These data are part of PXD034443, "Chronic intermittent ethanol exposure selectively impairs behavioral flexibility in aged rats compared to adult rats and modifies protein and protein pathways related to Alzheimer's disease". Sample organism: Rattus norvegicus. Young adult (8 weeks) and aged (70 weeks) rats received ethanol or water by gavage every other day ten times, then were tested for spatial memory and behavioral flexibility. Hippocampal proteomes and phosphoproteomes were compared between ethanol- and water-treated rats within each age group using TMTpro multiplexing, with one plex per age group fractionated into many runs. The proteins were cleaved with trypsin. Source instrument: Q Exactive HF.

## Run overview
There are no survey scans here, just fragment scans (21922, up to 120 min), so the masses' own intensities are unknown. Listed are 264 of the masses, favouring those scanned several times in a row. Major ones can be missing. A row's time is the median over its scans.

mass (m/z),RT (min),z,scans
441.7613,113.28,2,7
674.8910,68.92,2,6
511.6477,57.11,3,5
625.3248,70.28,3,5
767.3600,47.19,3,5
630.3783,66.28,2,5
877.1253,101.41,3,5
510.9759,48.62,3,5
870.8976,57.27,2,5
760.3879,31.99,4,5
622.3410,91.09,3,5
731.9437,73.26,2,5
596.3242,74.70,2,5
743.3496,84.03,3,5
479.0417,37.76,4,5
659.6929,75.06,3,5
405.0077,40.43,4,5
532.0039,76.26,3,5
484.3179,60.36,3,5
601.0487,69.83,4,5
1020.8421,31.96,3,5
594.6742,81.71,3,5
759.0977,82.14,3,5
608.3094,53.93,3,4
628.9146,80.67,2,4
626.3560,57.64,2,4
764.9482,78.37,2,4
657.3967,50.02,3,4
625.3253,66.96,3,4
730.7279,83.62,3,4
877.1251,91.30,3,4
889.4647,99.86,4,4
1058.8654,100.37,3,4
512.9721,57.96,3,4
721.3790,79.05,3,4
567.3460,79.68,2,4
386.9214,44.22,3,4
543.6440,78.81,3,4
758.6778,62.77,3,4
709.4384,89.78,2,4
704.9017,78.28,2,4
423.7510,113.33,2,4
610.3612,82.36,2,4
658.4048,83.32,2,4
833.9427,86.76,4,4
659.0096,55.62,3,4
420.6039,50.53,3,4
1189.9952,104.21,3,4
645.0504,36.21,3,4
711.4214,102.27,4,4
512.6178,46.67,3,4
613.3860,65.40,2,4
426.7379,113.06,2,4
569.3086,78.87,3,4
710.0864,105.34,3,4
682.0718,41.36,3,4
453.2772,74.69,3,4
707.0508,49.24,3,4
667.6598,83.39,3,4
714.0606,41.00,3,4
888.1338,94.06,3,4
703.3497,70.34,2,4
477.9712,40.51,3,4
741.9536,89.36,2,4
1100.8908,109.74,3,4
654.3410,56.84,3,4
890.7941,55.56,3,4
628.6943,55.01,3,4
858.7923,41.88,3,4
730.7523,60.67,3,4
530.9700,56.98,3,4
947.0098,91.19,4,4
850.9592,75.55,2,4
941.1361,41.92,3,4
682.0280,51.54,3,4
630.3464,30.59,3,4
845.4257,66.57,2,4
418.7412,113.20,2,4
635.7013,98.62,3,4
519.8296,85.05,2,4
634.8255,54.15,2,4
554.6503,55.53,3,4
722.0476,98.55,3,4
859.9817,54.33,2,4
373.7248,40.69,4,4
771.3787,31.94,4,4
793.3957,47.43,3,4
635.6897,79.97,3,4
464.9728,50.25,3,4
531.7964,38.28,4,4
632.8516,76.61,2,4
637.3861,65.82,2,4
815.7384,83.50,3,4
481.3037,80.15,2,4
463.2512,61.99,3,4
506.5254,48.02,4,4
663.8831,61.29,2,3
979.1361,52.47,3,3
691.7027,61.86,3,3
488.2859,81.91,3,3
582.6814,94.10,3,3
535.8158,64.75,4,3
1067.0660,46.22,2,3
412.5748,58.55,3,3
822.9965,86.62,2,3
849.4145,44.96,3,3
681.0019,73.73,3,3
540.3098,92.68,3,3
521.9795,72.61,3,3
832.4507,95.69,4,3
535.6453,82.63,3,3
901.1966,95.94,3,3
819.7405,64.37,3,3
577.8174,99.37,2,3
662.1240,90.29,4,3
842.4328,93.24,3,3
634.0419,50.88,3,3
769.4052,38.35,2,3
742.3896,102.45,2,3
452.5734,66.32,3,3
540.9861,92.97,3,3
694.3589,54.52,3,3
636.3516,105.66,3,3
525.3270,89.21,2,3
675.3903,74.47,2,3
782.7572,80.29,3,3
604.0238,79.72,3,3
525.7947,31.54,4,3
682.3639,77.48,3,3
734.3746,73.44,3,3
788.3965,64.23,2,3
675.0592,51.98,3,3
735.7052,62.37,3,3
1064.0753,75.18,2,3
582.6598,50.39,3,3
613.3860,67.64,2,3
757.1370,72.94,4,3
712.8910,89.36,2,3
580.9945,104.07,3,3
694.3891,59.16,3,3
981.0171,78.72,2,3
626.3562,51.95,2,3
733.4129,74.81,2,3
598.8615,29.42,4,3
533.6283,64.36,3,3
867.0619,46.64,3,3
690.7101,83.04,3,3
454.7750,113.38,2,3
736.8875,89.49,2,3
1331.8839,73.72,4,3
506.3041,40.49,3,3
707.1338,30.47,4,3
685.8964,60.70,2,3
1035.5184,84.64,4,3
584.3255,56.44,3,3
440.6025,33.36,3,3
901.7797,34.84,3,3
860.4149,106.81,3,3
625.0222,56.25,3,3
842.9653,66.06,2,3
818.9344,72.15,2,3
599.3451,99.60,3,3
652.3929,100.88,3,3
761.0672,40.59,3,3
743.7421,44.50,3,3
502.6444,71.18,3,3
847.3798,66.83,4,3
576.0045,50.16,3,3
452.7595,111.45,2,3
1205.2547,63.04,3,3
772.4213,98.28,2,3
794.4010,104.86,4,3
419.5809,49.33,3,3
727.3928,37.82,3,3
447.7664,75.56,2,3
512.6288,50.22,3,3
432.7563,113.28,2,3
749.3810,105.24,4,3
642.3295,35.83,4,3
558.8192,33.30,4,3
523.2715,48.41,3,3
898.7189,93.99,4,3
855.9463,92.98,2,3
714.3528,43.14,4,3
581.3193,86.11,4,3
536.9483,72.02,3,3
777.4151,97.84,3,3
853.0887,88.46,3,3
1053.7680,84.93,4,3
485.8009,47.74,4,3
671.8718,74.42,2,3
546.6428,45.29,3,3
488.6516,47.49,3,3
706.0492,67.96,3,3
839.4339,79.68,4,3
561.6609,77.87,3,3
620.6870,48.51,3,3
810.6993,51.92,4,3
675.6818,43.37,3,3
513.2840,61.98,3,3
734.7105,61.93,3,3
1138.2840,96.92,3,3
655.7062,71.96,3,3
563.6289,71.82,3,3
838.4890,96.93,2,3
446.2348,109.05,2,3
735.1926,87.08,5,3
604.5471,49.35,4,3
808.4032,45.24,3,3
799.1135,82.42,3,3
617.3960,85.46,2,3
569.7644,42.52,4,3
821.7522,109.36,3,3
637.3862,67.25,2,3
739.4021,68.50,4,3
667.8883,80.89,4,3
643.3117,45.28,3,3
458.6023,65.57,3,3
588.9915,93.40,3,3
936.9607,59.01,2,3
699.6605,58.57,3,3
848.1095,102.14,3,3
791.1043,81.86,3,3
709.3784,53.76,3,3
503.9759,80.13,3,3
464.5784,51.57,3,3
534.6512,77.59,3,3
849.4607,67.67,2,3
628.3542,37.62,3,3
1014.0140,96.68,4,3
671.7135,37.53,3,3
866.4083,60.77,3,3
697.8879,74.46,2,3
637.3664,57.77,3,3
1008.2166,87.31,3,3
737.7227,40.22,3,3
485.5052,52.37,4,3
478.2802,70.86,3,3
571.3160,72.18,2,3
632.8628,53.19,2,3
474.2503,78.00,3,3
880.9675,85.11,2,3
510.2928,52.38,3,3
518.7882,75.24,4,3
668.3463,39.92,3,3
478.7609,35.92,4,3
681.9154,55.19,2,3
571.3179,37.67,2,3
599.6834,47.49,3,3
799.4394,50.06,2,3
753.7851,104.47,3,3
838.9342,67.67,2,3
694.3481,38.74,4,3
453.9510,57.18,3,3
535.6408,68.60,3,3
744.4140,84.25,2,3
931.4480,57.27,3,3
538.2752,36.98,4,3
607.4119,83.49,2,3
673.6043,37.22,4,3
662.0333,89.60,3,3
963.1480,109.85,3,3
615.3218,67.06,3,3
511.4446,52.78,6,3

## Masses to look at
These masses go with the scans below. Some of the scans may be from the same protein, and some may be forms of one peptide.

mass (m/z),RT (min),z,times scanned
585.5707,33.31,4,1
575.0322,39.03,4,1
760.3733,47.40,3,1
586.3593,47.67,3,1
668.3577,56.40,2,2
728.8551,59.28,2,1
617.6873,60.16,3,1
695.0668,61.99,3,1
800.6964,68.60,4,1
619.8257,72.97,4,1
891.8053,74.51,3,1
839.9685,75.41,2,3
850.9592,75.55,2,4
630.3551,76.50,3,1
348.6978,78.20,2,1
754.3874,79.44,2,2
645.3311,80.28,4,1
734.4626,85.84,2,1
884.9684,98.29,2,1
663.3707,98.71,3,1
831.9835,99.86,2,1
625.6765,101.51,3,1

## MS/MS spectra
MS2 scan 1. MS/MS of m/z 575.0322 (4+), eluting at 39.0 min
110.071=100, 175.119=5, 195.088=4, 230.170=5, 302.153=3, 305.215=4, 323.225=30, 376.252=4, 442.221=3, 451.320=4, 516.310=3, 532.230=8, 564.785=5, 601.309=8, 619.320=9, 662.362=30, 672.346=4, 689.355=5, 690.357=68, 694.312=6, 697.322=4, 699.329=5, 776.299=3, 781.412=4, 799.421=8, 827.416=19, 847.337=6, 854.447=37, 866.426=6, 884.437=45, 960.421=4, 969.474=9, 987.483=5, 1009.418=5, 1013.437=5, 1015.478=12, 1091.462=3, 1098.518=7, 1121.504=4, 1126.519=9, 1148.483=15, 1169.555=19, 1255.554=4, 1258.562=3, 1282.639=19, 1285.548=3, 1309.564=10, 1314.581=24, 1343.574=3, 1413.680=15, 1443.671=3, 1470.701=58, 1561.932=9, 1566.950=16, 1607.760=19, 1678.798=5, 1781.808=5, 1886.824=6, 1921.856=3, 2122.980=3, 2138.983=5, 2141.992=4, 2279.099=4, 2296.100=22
Assignment: no reliable match

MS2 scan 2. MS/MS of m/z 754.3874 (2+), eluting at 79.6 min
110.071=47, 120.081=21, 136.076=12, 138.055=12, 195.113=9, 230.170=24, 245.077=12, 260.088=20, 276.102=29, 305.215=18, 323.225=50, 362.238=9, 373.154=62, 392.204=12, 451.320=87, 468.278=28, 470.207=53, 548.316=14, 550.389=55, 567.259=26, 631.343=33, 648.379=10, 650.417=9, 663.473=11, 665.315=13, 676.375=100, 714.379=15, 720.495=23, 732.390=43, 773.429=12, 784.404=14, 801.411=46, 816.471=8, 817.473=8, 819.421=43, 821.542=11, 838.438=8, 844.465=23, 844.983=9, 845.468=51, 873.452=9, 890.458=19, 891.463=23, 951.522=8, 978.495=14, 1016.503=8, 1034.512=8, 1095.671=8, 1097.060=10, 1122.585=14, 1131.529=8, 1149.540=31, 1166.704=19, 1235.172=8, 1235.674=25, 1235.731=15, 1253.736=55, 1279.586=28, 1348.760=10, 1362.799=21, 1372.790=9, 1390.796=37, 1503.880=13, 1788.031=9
Assignment: (tmtpro)-GWQPAPPPPPC(cam), 0.99
Annotation: y2 at 276.10; tag ion at 305.22; b1 at 362.24; y3 at 373.15; y4 at 470.21; b2 at 548.32; y5 at 567.26; a3 at 648.38; b3 at 676.38; b4 at 773.43; a5 at 816.47; a5 13C at 817.47; b5 at 844.47

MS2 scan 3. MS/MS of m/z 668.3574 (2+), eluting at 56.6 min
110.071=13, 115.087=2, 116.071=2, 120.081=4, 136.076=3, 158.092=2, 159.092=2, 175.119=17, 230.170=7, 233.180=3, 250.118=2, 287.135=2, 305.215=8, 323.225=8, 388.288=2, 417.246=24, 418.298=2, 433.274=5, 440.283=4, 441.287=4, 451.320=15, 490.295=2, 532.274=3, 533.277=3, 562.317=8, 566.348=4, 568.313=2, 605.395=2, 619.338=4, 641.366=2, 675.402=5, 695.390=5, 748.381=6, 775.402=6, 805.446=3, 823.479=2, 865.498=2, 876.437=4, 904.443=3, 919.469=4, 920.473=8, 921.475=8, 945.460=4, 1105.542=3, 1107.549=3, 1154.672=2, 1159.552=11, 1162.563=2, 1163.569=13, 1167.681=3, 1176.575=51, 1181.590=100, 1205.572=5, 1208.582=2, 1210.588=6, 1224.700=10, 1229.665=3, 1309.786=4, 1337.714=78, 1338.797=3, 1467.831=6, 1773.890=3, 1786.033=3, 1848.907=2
Assignment: (tmtpro)-QELEDLER, 0.90
Annotation: y1-NH3 at 158.09; y1 at 175.12; y2-NH3 at 287.14; tag ion at 305.22; y3 at 417.25; b1 at 433.27; y4 at 532.27; b2 at 562.32; b3 at 675.40; b5 at 919.47

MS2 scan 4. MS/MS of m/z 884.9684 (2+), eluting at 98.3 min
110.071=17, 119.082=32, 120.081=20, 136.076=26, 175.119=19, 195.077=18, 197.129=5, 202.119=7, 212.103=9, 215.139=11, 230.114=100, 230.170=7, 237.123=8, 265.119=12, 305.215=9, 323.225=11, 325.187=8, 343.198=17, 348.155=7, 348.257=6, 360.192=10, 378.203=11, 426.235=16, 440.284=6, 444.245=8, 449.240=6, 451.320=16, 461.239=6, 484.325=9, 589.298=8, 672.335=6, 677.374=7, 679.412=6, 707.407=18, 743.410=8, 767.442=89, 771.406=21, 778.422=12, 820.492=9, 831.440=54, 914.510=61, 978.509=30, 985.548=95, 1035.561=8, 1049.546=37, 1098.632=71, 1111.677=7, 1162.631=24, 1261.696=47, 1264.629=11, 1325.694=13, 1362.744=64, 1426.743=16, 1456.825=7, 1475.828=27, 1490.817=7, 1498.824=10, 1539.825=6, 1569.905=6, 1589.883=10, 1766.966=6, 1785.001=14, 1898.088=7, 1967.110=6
Assignment: TQITYLAFPGEM(ox)LLR, 0.85; else TQITYLAFP(ox)GEMLLR, 0.15
Localization is not certain.
Annotation for the first candidate: F immonium at 120.08; Y immonium at 136.08; y1 at 175.12; a2 at 202.12; b2-H2O at 212.10; b2 at 230.11; b3-H2O at 325.19; b3 at 343.20; ITY-H2O internal at 360.19; ITY internal at 378.20; b4-H2O at 426.24; b4 at 444.25; TYLA internal at 449.24; y4-CH4SO at 484.33; b5-H2O at 589.30; y7-CH4SO at 767.44; y7 at 831.44; y8-CH4SO at 914.51; y8 at 978.51; y9-CH4SO at 985.55; b9 at 1035.56; y9 at 1049.55; y10-CH4SO at 1098.63; y10 at 1162.63; y11-CH4SO at 1261.70; y11 at 1325.69; y12-CH4SO at 1362.74; y12 at 1426.74; y13-CH4SO at 1475.83; y13 at 1539.83

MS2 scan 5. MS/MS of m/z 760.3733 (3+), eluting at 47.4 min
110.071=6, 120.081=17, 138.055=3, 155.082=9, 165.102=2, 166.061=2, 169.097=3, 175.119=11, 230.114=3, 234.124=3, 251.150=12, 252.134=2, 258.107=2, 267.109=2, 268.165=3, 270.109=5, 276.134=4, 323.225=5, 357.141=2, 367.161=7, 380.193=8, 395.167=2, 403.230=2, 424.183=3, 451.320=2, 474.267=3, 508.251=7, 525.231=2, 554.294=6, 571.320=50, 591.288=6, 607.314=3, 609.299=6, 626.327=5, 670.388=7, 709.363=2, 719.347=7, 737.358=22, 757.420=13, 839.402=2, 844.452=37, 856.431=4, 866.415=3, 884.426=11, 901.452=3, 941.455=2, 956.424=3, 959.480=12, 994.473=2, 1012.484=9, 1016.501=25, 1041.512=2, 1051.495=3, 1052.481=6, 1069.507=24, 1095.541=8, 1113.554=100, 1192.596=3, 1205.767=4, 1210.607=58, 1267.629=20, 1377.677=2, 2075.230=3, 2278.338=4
Assignment: LHEQTQFQGPPGDSSVPAVER, 0.99
Annotation: H immonium at 110.07; F immonium at 120.08; GP internal at 155.08; PA internal at 169.10; y1 at 175.12; QT internal at 230.11; b2 at 251.15; GPP internal at 252.13; EQ internal at 258.11; HE internal at 267.11; VPA internal at 268.17; PGD internal at 270.11; QF internal at 276.13; PGDS internal at 357.14; PPGD internal at 367.16; b3 at 380.19; HEQ internal at 395.17; y3 at 403.23; y4 at 474.27; b4 at 508.25; y5-NH3 at 554.29; y5 at 571.32; b5-H2O at 591.29; b5 at 609.30; y6 at 670.39; a6 at 709.36; b6-H2O at 719.35; b6 at 737.36; y7 at 757.42; y8 at 844.45; a7 at 856.43; b7-H2O at 866.42; b7 at 884.43; y9 at 959.48; b8-H2O at 994.47; b8 at 1012.48; y10 at 1016.50; a9 at 1041.51; b9-H2O at 1051.50; b9-NH3 at 1052.48; b9 at 1069.51; y11-H2O at 1095.54; y11 at 1113.55; y12-H2O at 1192.60; y12 at 1210.61; y13 at 1267.63; y14-H2O at 1377.68

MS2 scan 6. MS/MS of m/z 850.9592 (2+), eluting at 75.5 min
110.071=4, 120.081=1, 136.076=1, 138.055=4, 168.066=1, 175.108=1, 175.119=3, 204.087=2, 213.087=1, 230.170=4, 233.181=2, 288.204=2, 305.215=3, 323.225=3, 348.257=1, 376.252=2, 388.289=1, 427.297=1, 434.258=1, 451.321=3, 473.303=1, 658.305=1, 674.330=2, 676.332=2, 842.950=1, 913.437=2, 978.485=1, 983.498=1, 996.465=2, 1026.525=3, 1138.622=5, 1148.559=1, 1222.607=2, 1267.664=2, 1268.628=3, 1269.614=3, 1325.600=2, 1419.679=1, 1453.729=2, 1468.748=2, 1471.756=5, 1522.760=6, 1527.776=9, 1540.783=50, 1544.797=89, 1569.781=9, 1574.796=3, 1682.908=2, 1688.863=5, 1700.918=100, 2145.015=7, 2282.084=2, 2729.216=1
Assignment: none found

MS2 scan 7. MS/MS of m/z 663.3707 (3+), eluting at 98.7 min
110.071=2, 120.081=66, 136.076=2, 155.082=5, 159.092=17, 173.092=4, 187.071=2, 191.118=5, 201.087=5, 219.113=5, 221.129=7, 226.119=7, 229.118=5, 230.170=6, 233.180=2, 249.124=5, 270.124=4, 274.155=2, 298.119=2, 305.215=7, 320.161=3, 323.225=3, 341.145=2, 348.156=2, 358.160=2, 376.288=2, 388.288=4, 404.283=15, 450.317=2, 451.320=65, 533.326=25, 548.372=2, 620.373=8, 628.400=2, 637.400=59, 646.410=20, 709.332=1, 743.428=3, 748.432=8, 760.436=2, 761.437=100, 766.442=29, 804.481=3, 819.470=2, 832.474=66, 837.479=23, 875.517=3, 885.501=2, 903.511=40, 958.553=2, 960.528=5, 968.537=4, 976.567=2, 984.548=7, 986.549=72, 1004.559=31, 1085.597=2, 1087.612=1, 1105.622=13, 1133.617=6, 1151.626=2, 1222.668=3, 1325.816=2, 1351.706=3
Assignment: (tmtpro)-VELDAATFAEWK(tmtpro), 0.99
Annotation: F immonium at 120.08; AT-H2O internal at 155.08; W immonium at 159.09; AT internal at 173.09; DA internal at 187.07; FA-CO internal at 191.12; AE internal at 201.09; FA internal at 219.11; TF-CO internal at 221.13; LD internal at 229.12; TF internal at 249.12; tag ion at 305.22; ATF internal at 320.16; FAE internal at 348.16; ELD internal at 358.16; a1 at 376.29; b1 at 404.28; y1 at 451.32; b2 at 533.33; y2-NH3 at 620.37; b3-H2O at 628.40; y2 at 637.40; b3 at 646.41; b4-H2O at 743.43; y3-H2O at 748.43; b4 at 761.44; y3 at 766.44; a5 at 804.48; y4-H2O at 819.47; b5 at 832.47; y4 at 837.48; a6 at 875.52; b6-H2O at 885.50; b6 at 903.51; a7 at 976.57; y5 at 984.55; b7-H2O at 986.55; b7 at 1004.56; y6 at 1085.60; b8-H2O at 1133.62; b8 at 1151.63; b9 at 1222.67; b10 at 1351.71

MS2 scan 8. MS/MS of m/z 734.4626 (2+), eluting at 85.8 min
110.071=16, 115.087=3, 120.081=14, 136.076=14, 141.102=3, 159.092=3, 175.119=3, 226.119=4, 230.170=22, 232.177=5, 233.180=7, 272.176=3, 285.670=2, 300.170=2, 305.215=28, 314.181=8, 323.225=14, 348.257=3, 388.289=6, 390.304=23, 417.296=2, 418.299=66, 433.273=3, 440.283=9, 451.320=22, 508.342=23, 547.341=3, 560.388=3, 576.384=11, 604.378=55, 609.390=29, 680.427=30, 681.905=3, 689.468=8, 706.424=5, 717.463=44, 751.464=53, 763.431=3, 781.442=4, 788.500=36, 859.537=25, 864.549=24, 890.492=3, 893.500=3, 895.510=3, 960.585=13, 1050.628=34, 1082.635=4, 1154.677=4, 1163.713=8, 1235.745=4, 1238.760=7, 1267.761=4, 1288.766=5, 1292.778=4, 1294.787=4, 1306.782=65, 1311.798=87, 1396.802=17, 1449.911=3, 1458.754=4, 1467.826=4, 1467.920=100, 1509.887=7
Assignment: (tmtpro)-LWIAATGK(tmtpro), 0.99
Annotation: W immonium at 159.09; WI-CO internal at 272.18; WI internal at 300.17; tag ion at 305.22; a1 at 390.30; b1 at 418.30; y1 at 451.32; y2 at 508.34; a2 at 576.38; b2 at 604.38; y3 at 609.39; y4 at 680.43; a3 at 689.47; b3 at 717.46; y5 at 751.46; b4 at 788.50; b5 at 859.54; y6 at 864.55; b6 at 960.59; y7 at 1050.63; prec at 1467.92

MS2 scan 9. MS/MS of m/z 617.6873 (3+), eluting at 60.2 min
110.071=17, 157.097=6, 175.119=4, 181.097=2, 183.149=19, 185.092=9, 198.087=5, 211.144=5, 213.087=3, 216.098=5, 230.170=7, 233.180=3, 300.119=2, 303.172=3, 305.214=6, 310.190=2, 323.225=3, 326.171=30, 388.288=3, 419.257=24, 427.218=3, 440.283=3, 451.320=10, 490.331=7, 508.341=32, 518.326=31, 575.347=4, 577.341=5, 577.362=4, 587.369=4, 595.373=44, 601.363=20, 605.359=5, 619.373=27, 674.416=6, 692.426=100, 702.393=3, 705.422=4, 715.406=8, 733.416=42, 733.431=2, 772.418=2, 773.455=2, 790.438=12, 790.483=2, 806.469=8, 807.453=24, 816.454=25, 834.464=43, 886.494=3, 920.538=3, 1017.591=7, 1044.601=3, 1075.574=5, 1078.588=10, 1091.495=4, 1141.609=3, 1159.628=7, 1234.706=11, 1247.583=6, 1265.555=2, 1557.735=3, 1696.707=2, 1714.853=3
Assignment: (tmtpro)-NVTNTPIDPSGK(tmtpro), 0.99
Annotation: PS-CO internal at 157.10; PI-CO internal at 183.15; PS internal at 185.09; TN-H2O internal at 198.09; PI internal at 211.14; DP internal at 213.09; TN internal at 216.10; DPS internal at 300.12; tag ion at 305.21; PID internal at 326.17; b1 at 419.26; TPID internal at 427.22; y1 at 451.32; a2 at 490.33; y2 at 508.34; b2 at 518.33; y3-H2O at 577.36; y3 at 595.37; b3-H2O at 601.36; b3 at 619.37; y4-H2O at 674.42; y4 at 692.43; a4 at 705.42; b4-H2O at 715.41; b4 at 733.42; a5 at 806.47; y5 at 807.45; b5-H2O at 816.45; b5 at 834.46; y6 at 920.54; y7 at 1017.59; b7 at 1044.60; b8-H2O at 1141.61; b8 at 1159.63
Another precursor seems to contribute: (tmtpro)-HYGVNC(cam)DDWLLR/3 at m/z 617.98, with y1 at 175.12; y4 at 587.37; y5 at 702.39; y8 at 1091.50; y10 at 1247.58; b8 at 1265.56

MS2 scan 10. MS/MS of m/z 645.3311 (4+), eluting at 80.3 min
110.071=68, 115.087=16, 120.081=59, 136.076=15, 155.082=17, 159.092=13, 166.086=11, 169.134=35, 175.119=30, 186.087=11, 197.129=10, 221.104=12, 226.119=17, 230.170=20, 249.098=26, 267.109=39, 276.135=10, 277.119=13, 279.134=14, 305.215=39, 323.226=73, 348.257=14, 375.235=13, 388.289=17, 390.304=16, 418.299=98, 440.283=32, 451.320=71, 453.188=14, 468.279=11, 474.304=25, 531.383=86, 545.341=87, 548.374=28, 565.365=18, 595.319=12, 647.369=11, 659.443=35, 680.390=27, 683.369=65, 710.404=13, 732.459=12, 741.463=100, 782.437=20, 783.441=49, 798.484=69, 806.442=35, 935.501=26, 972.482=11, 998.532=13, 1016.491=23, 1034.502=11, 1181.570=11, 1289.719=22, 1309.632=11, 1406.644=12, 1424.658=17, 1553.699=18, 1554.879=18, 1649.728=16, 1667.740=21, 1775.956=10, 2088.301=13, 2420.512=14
Assignment: (tmtpro)-EHWNYFGADENLGPVAVSIR, 0.99
Annotation: H immonium at 110.07; F immonium at 120.08; Y immonium at 136.08; W immonium at 159.09; y1 at 175.12; FGA internal at 276.14; tag ion at 305.22; y3 at 375.24; y4 at 474.30; y5 at 545.34; y7 at 741.46; y8 at 798.48; b5-H2O at 1016.49; b5 at 1034.50; b6 at 1181.57; b8 at 1309.63; b9-H2O at 1406.64; b9 at 1424.66; b10 at 1553.70; b11-H2O at 1649.73; b11 at 1667.74

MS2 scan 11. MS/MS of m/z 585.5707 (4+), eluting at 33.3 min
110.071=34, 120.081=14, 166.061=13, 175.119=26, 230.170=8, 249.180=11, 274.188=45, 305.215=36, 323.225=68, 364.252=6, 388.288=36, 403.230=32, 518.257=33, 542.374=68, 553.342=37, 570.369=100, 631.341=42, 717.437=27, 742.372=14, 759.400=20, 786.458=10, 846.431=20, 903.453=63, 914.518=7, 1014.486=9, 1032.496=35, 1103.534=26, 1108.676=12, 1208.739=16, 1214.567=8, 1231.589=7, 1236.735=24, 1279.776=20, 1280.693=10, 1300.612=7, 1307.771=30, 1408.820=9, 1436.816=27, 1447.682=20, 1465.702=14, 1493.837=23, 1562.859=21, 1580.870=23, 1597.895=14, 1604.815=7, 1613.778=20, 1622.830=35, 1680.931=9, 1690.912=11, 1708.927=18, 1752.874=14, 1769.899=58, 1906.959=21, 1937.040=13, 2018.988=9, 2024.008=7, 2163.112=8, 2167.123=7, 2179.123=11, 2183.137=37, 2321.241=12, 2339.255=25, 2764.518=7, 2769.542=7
Assignment: (tmtpro)-K(tmtpro)HFSQAEGSQLDEVR, 0.99
Annotation: H immonium at 110.07; F immonium at 120.08; y1 at 175.12; y2 at 274.19; tag ion at 305.22; y3 at 403.23; y4 at 518.26; y5 at 631.34; y6-NH3 at 742.37; y6 at 759.40; y7 at 846.43; y8 at 903.45; y9-H2O at 1014.49; y9 at 1032.50; y10 at 1103.53; b4 at 1108.68; a5 at 1208.74; y11-NH3 at 1214.57; y11 at 1231.59; b5 at 1236.74; a6 at 1279.78; y12-H2O at 1300.61; b6 at 1307.77; a7 at 1408.82; b7 at 1436.82; y13-H2O at 1447.68; y13 at 1465.70; b8 at 1493.84; b9-H2O at 1562.86; b9 at 1580.87; a10 at 1680.93; b10-H2O at 1690.91; b10 at 1708.93; b12 at 1937.04; prec at 2339.26

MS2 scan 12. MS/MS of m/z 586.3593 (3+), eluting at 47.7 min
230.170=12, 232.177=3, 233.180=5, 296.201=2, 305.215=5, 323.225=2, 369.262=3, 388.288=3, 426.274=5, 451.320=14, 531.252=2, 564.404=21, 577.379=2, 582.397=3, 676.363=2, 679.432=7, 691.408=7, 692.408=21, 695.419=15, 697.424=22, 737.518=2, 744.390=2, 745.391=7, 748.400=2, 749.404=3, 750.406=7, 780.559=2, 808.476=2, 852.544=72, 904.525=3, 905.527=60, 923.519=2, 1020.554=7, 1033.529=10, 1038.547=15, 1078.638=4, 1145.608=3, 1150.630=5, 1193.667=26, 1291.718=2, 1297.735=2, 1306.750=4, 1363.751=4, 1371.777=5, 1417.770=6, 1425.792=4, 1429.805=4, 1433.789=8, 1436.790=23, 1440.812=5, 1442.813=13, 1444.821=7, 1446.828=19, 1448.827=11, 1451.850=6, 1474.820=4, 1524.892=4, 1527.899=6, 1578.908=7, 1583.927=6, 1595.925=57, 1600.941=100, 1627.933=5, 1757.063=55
Assignment: (tmtpro)-K(tmtpro)DPEDIK(tmtpro), 0.99
Annotation: tag ion at 305.22; b1^2 at 369.26; y1 at 451.32; y2 at 564.40; y3 at 679.43; b1 at 737.52; y4 at 808.48; b2 at 852.54; y5 at 905.53; y6 at 1020.55; b4 at 1078.64; b5 at 1193.67; b6 at 1306.75; prec at 1757.06

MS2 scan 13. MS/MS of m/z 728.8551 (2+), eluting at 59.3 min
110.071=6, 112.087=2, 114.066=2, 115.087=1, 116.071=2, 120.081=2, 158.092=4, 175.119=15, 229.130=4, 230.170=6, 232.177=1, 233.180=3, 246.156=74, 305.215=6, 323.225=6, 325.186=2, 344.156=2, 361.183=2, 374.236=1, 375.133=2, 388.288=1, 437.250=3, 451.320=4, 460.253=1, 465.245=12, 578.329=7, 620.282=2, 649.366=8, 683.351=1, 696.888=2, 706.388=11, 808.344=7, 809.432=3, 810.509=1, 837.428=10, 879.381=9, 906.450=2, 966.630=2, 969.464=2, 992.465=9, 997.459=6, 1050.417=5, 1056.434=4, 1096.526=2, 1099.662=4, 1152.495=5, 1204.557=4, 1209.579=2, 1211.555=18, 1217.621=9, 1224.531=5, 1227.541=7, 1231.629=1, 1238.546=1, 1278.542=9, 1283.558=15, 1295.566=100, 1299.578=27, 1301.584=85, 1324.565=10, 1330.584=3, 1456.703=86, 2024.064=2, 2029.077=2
Assignment: (tmtpro)-C(cam)IAGMC(cam)VDAR, 0.99
Annotation: R-NH3 immonium at 112.09; y1-NH3 at 158.09; y1 at 175.12; y2-NH3 at 229.13; y2 at 246.16; tag ion at 305.22; y3-NH3 at 344.16; y3 at 361.18; C(cam)VD internal at 375.13; a1 at 437.25; y4 at 460.25; b1 at 465.25; b2 at 578.33; y5 at 620.28; b3 at 649.37; b4 at 706.39; y7 at 808.34; a5 at 809.43; b5 at 837.43; y8 at 879.38; a6 at 969.46; y9 at 992.47; b6 at 997.46; b7 at 1096.53; b8 at 1211.56; prec at 1456.70

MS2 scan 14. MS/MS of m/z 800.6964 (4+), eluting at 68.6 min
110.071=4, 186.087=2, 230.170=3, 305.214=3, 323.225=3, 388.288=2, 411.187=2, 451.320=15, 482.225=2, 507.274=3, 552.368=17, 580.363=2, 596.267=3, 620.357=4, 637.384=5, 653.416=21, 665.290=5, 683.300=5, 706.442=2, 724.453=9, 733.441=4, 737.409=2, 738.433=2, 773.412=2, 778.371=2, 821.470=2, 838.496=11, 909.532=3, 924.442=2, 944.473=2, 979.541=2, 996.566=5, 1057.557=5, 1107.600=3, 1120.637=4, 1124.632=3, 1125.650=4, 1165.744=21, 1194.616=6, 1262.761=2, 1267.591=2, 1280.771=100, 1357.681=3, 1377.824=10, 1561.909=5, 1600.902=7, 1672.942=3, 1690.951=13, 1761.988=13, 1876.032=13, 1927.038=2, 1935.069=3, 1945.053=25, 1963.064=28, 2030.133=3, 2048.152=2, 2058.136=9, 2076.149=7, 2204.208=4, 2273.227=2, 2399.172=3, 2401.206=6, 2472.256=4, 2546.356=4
Assignment: (tmtpro)-SDILK(tmtpro)DPPSEANSIQSANATTK(tmtpro), 0.99
Annotation: AN internal at 186.09; tag ion at 305.21; PPSE internal at 411.19; y1 at 451.32; PPSEA internal at 482.23; b2 at 507.27; y2 at 552.37; PPSEAN internal at 596.27; b3 at 620.36; y3 at 653.42; y4-H2O at 706.44; y4 at 724.45; b4 at 733.44; y5-NH3 at 821.47; y5 at 838.50; y6 at 909.53; y7-NH3 at 979.54; y7 at 996.57; y8-NH3 at 1107.60; y8 at 1124.63; b5 at 1165.74; b6-H2O at 1262.76; b6 at 1280.77; b7 at 1377.82; b9 at 1561.91; b10-H2O at 1672.94; b10 at 1690.95; b11 at 1761.99; b12 at 1876.03; a13 at 1935.07; b13-H2O at 1945.05; b13 at 1963.06; a14 at 2048.15; b14-H2O at 2058.14; b14 at 2076.15; b15 at 2204.21; b16-H2O at 2273.23

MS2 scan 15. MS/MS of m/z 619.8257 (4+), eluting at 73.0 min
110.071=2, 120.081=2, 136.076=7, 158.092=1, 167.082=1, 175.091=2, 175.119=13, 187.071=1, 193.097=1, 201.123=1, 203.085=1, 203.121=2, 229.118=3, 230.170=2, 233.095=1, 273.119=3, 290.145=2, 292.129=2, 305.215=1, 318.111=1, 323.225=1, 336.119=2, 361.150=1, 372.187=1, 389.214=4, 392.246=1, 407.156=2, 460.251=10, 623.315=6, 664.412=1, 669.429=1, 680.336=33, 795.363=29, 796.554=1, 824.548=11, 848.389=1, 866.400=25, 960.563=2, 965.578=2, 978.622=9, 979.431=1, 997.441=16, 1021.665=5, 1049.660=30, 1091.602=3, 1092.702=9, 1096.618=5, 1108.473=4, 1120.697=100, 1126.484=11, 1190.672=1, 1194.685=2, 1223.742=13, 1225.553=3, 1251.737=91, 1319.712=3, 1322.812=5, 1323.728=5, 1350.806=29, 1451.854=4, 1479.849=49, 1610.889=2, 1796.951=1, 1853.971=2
Assignment: (tmtpro)-SK(tmtpro)PGAAMVEMADGYAVDR, 0.99
Annotation: Y immonium at 136.08; y1-NH3 at 158.09; AM-CO internal at 175.09; y1 at 175.12; AD internal at 187.07; VE-CO internal at 201.12; AM internal at 203.09; VE internal at 229.12; y2-NH3 at 273.12; y2 at 290.15; GYA internal at 292.13; tag ion at 305.22; MAD internal at 318.11; DGY internal at 336.12; y3-NH3 at 372.19; y3 at 389.21; b1 at 392.25; ADGY internal at 407.16; y4 at 460.25; y5 at 623.32; y6 at 680.34; y7 at 795.36; a2 at 796.55; b2 at 824.55; y8-H2O at 848.39; y8 at 866.40; b4 at 978.62; y9-H2O at 979.43; y9 at 997.44; a5 at 1021.67; b5 at 1049.66; a6 at 1092.70; y10-H2O at 1108.47; b6 at 1120.70; y10 at 1126.48; a7 at 1223.74; y11 at 1225.55; b7 at 1251.74; a8 at 1322.81; b8 at 1350.81; a9 at 1451.85; b9 at 1479.85; b10 at 1610.89; b12 at 1796.95; b13 at 1853.97

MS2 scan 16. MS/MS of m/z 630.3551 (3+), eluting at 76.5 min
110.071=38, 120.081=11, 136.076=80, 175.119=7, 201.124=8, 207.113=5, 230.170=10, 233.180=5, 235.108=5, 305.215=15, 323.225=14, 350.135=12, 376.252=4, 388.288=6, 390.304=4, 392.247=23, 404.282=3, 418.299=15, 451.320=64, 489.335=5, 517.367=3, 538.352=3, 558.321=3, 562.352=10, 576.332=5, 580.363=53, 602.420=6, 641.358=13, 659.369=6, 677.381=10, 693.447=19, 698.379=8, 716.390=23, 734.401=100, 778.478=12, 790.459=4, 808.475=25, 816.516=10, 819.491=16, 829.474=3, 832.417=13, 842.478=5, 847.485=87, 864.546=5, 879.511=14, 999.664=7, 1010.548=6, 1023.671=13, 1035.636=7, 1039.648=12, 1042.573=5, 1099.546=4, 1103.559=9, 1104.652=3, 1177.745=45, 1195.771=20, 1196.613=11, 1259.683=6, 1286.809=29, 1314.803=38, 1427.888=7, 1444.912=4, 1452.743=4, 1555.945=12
Assignment: (tmtpro)-SPSTGLYAN(deam)LEK(tmtpro), 0.99
Annotation: Y immonium at 136.08; YA-CO internal at 207.11; YA internal at 235.11; tag ion at 305.22; YAN(deam) internal at 350.14; b1 at 392.25; y1 at 451.32; b3-H2O at 558.32; y2-H2O at 562.35; b3 at 576.33; y2 at 580.36; b4-H2O at 659.37; b4 at 677.38; y3 at 693.45; b5-H2O at 716.39; b5 at 734.40; y4-H2O at 790.46; y4 at 808.48; a6 at 819.49; b6-H2O at 829.47; b6 at 847.49; y5 at 879.51; b7 at 1010.55; y6 at 1042.57; b9 at 1196.61

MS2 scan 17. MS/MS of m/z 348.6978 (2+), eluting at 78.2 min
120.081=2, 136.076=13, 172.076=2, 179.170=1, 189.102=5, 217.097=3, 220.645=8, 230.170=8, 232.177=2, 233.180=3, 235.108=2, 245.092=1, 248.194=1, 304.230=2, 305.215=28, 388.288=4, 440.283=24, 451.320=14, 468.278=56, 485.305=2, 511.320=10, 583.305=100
Assignment: unidentified

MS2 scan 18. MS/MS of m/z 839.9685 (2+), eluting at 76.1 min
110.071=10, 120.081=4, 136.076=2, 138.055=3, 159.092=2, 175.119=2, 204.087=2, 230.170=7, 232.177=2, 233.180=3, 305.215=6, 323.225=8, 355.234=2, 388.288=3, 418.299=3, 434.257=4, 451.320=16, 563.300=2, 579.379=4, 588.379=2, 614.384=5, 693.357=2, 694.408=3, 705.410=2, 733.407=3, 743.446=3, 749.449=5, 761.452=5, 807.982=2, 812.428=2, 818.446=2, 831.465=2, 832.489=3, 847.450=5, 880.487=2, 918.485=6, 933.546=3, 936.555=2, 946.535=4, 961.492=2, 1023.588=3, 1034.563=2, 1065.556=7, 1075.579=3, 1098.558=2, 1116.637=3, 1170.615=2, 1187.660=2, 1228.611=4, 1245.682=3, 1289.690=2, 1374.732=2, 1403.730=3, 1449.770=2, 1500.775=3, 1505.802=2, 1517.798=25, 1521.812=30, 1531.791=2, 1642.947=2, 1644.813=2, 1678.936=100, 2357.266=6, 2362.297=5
Assignment: (tmtpro)-EEGLNAFYK(tmtpro), 0.99
Annotation: F immonium at 120.08; Y immonium at 136.08; tag ion at 305.22; b1 at 434.26; y1 at 451.32; b2 at 563.30; y2 at 614.38; a4 at 705.41; b4 at 733.41; y3-H2O at 743.45; y3 at 761.45; y4 at 832.49; b5 at 847.45; b6 at 918.49; y5 at 946.54; b7 at 1065.56; y7 at 1116.64; b8 at 1228.61; y8 at 1245.68; prec at 1678.94

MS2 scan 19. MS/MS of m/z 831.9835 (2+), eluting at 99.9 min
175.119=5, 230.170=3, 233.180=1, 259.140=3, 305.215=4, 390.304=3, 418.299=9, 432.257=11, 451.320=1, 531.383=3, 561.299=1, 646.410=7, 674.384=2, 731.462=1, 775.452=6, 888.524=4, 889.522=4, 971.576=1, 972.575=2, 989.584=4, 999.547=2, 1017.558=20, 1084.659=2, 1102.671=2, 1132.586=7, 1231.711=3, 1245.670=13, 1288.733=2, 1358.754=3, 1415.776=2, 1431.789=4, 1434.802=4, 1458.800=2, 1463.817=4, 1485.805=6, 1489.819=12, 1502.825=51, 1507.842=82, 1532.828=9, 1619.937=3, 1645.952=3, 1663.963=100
Assignment: (tmtpro)-LLDELTLEGVTR, 0.99
Annotation: y1 at 175.12; y2-NH3 at 259.14; tag ion at 305.22; a1 at 390.30; b1 at 418.30; y4 at 432.26; b2 at 531.38; y5 at 561.30; b3 at 646.41; y6 at 674.38; b4 at 775.45; b6-H2O at 971.58; b6-H2O 13C at 972.58; b6 at 989.58; y9-H2O at 999.55; y9 at 1017.56; b7-H2O at 1084.66; b7 at 1102.67; y10 at 1132.59; b8 at 1231.71; y11 at 1245.67; b9 at 1288.73

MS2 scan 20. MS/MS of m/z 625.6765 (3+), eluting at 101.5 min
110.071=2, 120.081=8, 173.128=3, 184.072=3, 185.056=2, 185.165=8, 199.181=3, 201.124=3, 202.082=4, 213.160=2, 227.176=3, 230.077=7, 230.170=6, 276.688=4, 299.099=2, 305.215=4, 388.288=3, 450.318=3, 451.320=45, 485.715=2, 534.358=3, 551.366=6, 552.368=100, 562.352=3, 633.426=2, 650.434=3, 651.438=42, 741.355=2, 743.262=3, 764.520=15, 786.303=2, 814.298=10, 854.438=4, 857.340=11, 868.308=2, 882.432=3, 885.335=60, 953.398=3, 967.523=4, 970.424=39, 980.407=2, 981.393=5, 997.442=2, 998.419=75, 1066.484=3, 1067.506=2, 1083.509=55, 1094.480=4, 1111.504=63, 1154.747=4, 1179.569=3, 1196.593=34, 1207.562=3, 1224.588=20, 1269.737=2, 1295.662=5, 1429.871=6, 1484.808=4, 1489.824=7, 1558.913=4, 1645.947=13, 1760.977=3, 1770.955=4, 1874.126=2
Assignment: unknown

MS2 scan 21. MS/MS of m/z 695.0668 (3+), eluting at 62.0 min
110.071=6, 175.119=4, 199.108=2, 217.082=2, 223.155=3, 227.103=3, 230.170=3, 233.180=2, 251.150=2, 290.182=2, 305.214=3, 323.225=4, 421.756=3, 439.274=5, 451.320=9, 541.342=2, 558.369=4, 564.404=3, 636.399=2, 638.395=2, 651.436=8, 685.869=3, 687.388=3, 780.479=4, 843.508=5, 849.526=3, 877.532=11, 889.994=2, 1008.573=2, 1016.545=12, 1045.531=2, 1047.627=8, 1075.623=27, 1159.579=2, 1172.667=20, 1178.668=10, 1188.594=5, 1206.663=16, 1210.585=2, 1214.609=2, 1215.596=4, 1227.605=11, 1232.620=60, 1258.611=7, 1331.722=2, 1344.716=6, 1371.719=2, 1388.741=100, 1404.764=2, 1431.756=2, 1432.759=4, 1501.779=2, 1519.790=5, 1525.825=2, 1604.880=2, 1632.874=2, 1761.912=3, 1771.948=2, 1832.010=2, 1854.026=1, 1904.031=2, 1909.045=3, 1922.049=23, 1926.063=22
Assignment: (tmtpro)-PRPPPPEMPESLK(tmtpro), 0.99
Annotation: tag ion at 305.21; y5^2 at 439.27; y1 at 451.32; b2-NH3 at 541.34; b2 at 558.37; y2 at 564.40; b3-NH3 at 638.40; y3 at 651.44; y4 at 780.48; b5 at 849.53; y5 at 877.53; y6 at 1008.57; a7 at 1047.63; b7 at 1075.62; a8 at 1178.67; b8 at 1206.66; y9 at 1331.72; a10 at 1404.76; b10 at 1432.76; b11-H2O at 1501.78; b11 at 1519.79; y11 at 1525.83; a12 at 1604.88; b12 at 1632.87

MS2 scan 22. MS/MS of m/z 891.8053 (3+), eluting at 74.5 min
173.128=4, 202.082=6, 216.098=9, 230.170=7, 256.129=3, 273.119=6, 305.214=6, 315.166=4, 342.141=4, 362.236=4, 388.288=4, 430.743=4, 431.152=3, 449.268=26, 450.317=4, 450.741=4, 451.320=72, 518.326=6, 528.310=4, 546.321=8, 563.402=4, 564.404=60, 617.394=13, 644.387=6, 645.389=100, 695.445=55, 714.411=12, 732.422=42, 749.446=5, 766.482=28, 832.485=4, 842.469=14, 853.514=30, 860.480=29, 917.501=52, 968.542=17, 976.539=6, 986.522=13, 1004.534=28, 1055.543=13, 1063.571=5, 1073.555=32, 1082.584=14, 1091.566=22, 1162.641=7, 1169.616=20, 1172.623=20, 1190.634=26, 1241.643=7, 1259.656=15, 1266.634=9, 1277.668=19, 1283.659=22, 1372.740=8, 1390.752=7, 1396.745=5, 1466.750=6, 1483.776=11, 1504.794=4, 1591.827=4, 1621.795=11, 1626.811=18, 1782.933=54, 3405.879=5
Assignment: (tmtpro)-GSPVSQGSSVSLNSNDSAMLK(tmtpro), 0.99
Annotation: NS internal at 202.08; SQ internal at 216.10; SQG internal at 273.12; tag ion at 305.21; VSQ internal at 315.17; b1 at 362.24; NSND internal at 431.15; b2 at 449.27; y1 at 451.32; a3 at 518.33; b3-H2O at 528.31; b3 at 546.32; y2 at 564.40; a4 at 617.39; b4 at 645.39; y3 at 695.45; b5-H2O at 714.41; b5 at 732.42; y4 at 766.48; a6 at 832.49; b6-H2O at 842.47; y5 at 853.51; b6 at 860.48; b7 at 917.50; y6 at 968.54; a8 at 976.54; b8-H2O at 986.52; b8 at 1004.53; y18-H2O^2 at 1055.54; a9 at 1063.57; b9-H2O at 1073.56; y7 at 1082.58; b9 at 1091.57; a10 at 1162.64; y8 at 1169.62; b10-H2O at 1172.62; b10 at 1190.63; b11-H2O at 1259.66; y9-NH3 at 1266.63; b11 at 1277.67; y9 at 1283.66; b12-H2O at 1372.74; b12 at 1390.75; y10 at 1396.75; y11-NH3 at 1466.75; y11 at 1483.78; b13 at 1504.79; b14 at 1591.83

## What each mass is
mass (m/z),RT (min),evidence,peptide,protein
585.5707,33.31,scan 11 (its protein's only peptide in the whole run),(tmtpro)-K(tmtpro)HFSQAEGSQLDEVR,Maea (rests on one peptide)
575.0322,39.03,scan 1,unknown,-
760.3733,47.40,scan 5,LHEQTQFQGPPGDSSVPAVER,Rims2
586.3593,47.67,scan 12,(tmtpro)-K(tmtpro)DPEDIK(tmtpro),Snx15
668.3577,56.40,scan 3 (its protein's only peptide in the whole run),(tmtpro)-QELEDLER,Dickkopf-related protein 3 (Q9ES33) (rests on one peptide)
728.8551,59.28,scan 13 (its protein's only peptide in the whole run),(tmtpro)-C(cam)IAGMC(cam)VDAR,Trim32 (rests on one peptide)
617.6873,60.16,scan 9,(tmtpro)-NVTNTPIDPSGK(tmtpro),Sipa1l1
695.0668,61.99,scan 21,(tmtpro)-PRPPPPEMPESLK(tmtpro),Slc25a3
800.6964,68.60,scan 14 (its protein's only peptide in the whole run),(tmtpro)-SDILK(tmtpro)DPPSEANSIQSANATTK(tmtpro),RING1 and YY1 binding protein (A0ABK0M3Z6) (rests on one peptide)
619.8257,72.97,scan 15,(tmtpro)-SK(tmtpro)PGAAMVEMADGYAVDR,Hnrnpl
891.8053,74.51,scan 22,(tmtpro)-GSPVSQGSSVSLNSNDSAMLK(tmtpro),Sipa1l1
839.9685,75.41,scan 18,(tmtpro)-EEGLNAFYK(tmtpro),Slc25a3
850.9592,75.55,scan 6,unknown,-
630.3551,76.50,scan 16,(tmtpro)-SPSTGLYAN(deam)LEK(tmtpro),Sirt2
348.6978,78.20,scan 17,unknown,-
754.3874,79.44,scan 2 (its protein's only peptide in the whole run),(tmtpro)-GWQPAPPPPPC(cam),Cholesterol 24-hydroxylase (A6KBG0) (rests on one peptide)
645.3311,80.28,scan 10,(tmtpro)-EHWNYFGADENLGPVAVSIR,Sipa1l1
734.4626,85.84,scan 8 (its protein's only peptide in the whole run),(tmtpro)-LWIAATGK(tmtpro),Trip4 (rests on one peptide)
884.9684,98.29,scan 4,TQITYLAFPGEM(ox)LLR (site uncertain),Slc1a4
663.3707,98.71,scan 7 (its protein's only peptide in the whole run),(tmtpro)-VELDAATFAEWK(tmtpro),Naga (rests on one peptide)
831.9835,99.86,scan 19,(tmtpro)-LLDELTLEGVTR,Sirt2
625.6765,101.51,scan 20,unknown,-

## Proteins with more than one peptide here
- Scans 9, 10 and 22: 3 peptides of Signal-induced proliferation-associated 1-like protein 1 (Sipa1l1, O35412). These scans cover residues 113-133, 500-519 and 859-870 of its 1822 residues.
- Scans 16 and 19: 2 peptides of NAD-dependent protein deacetylase sirtuin-2 (Sirt2, Q5RJQ4). These scans cover residues 21-32 and 61-72 of its 350 residues.
- Scans 18 and 21: 2 peptides of Solute carrier family 25 member 3 (Slc25a3, P16036). These scans cover residues 204-212 and 337-349 of its 356 residues.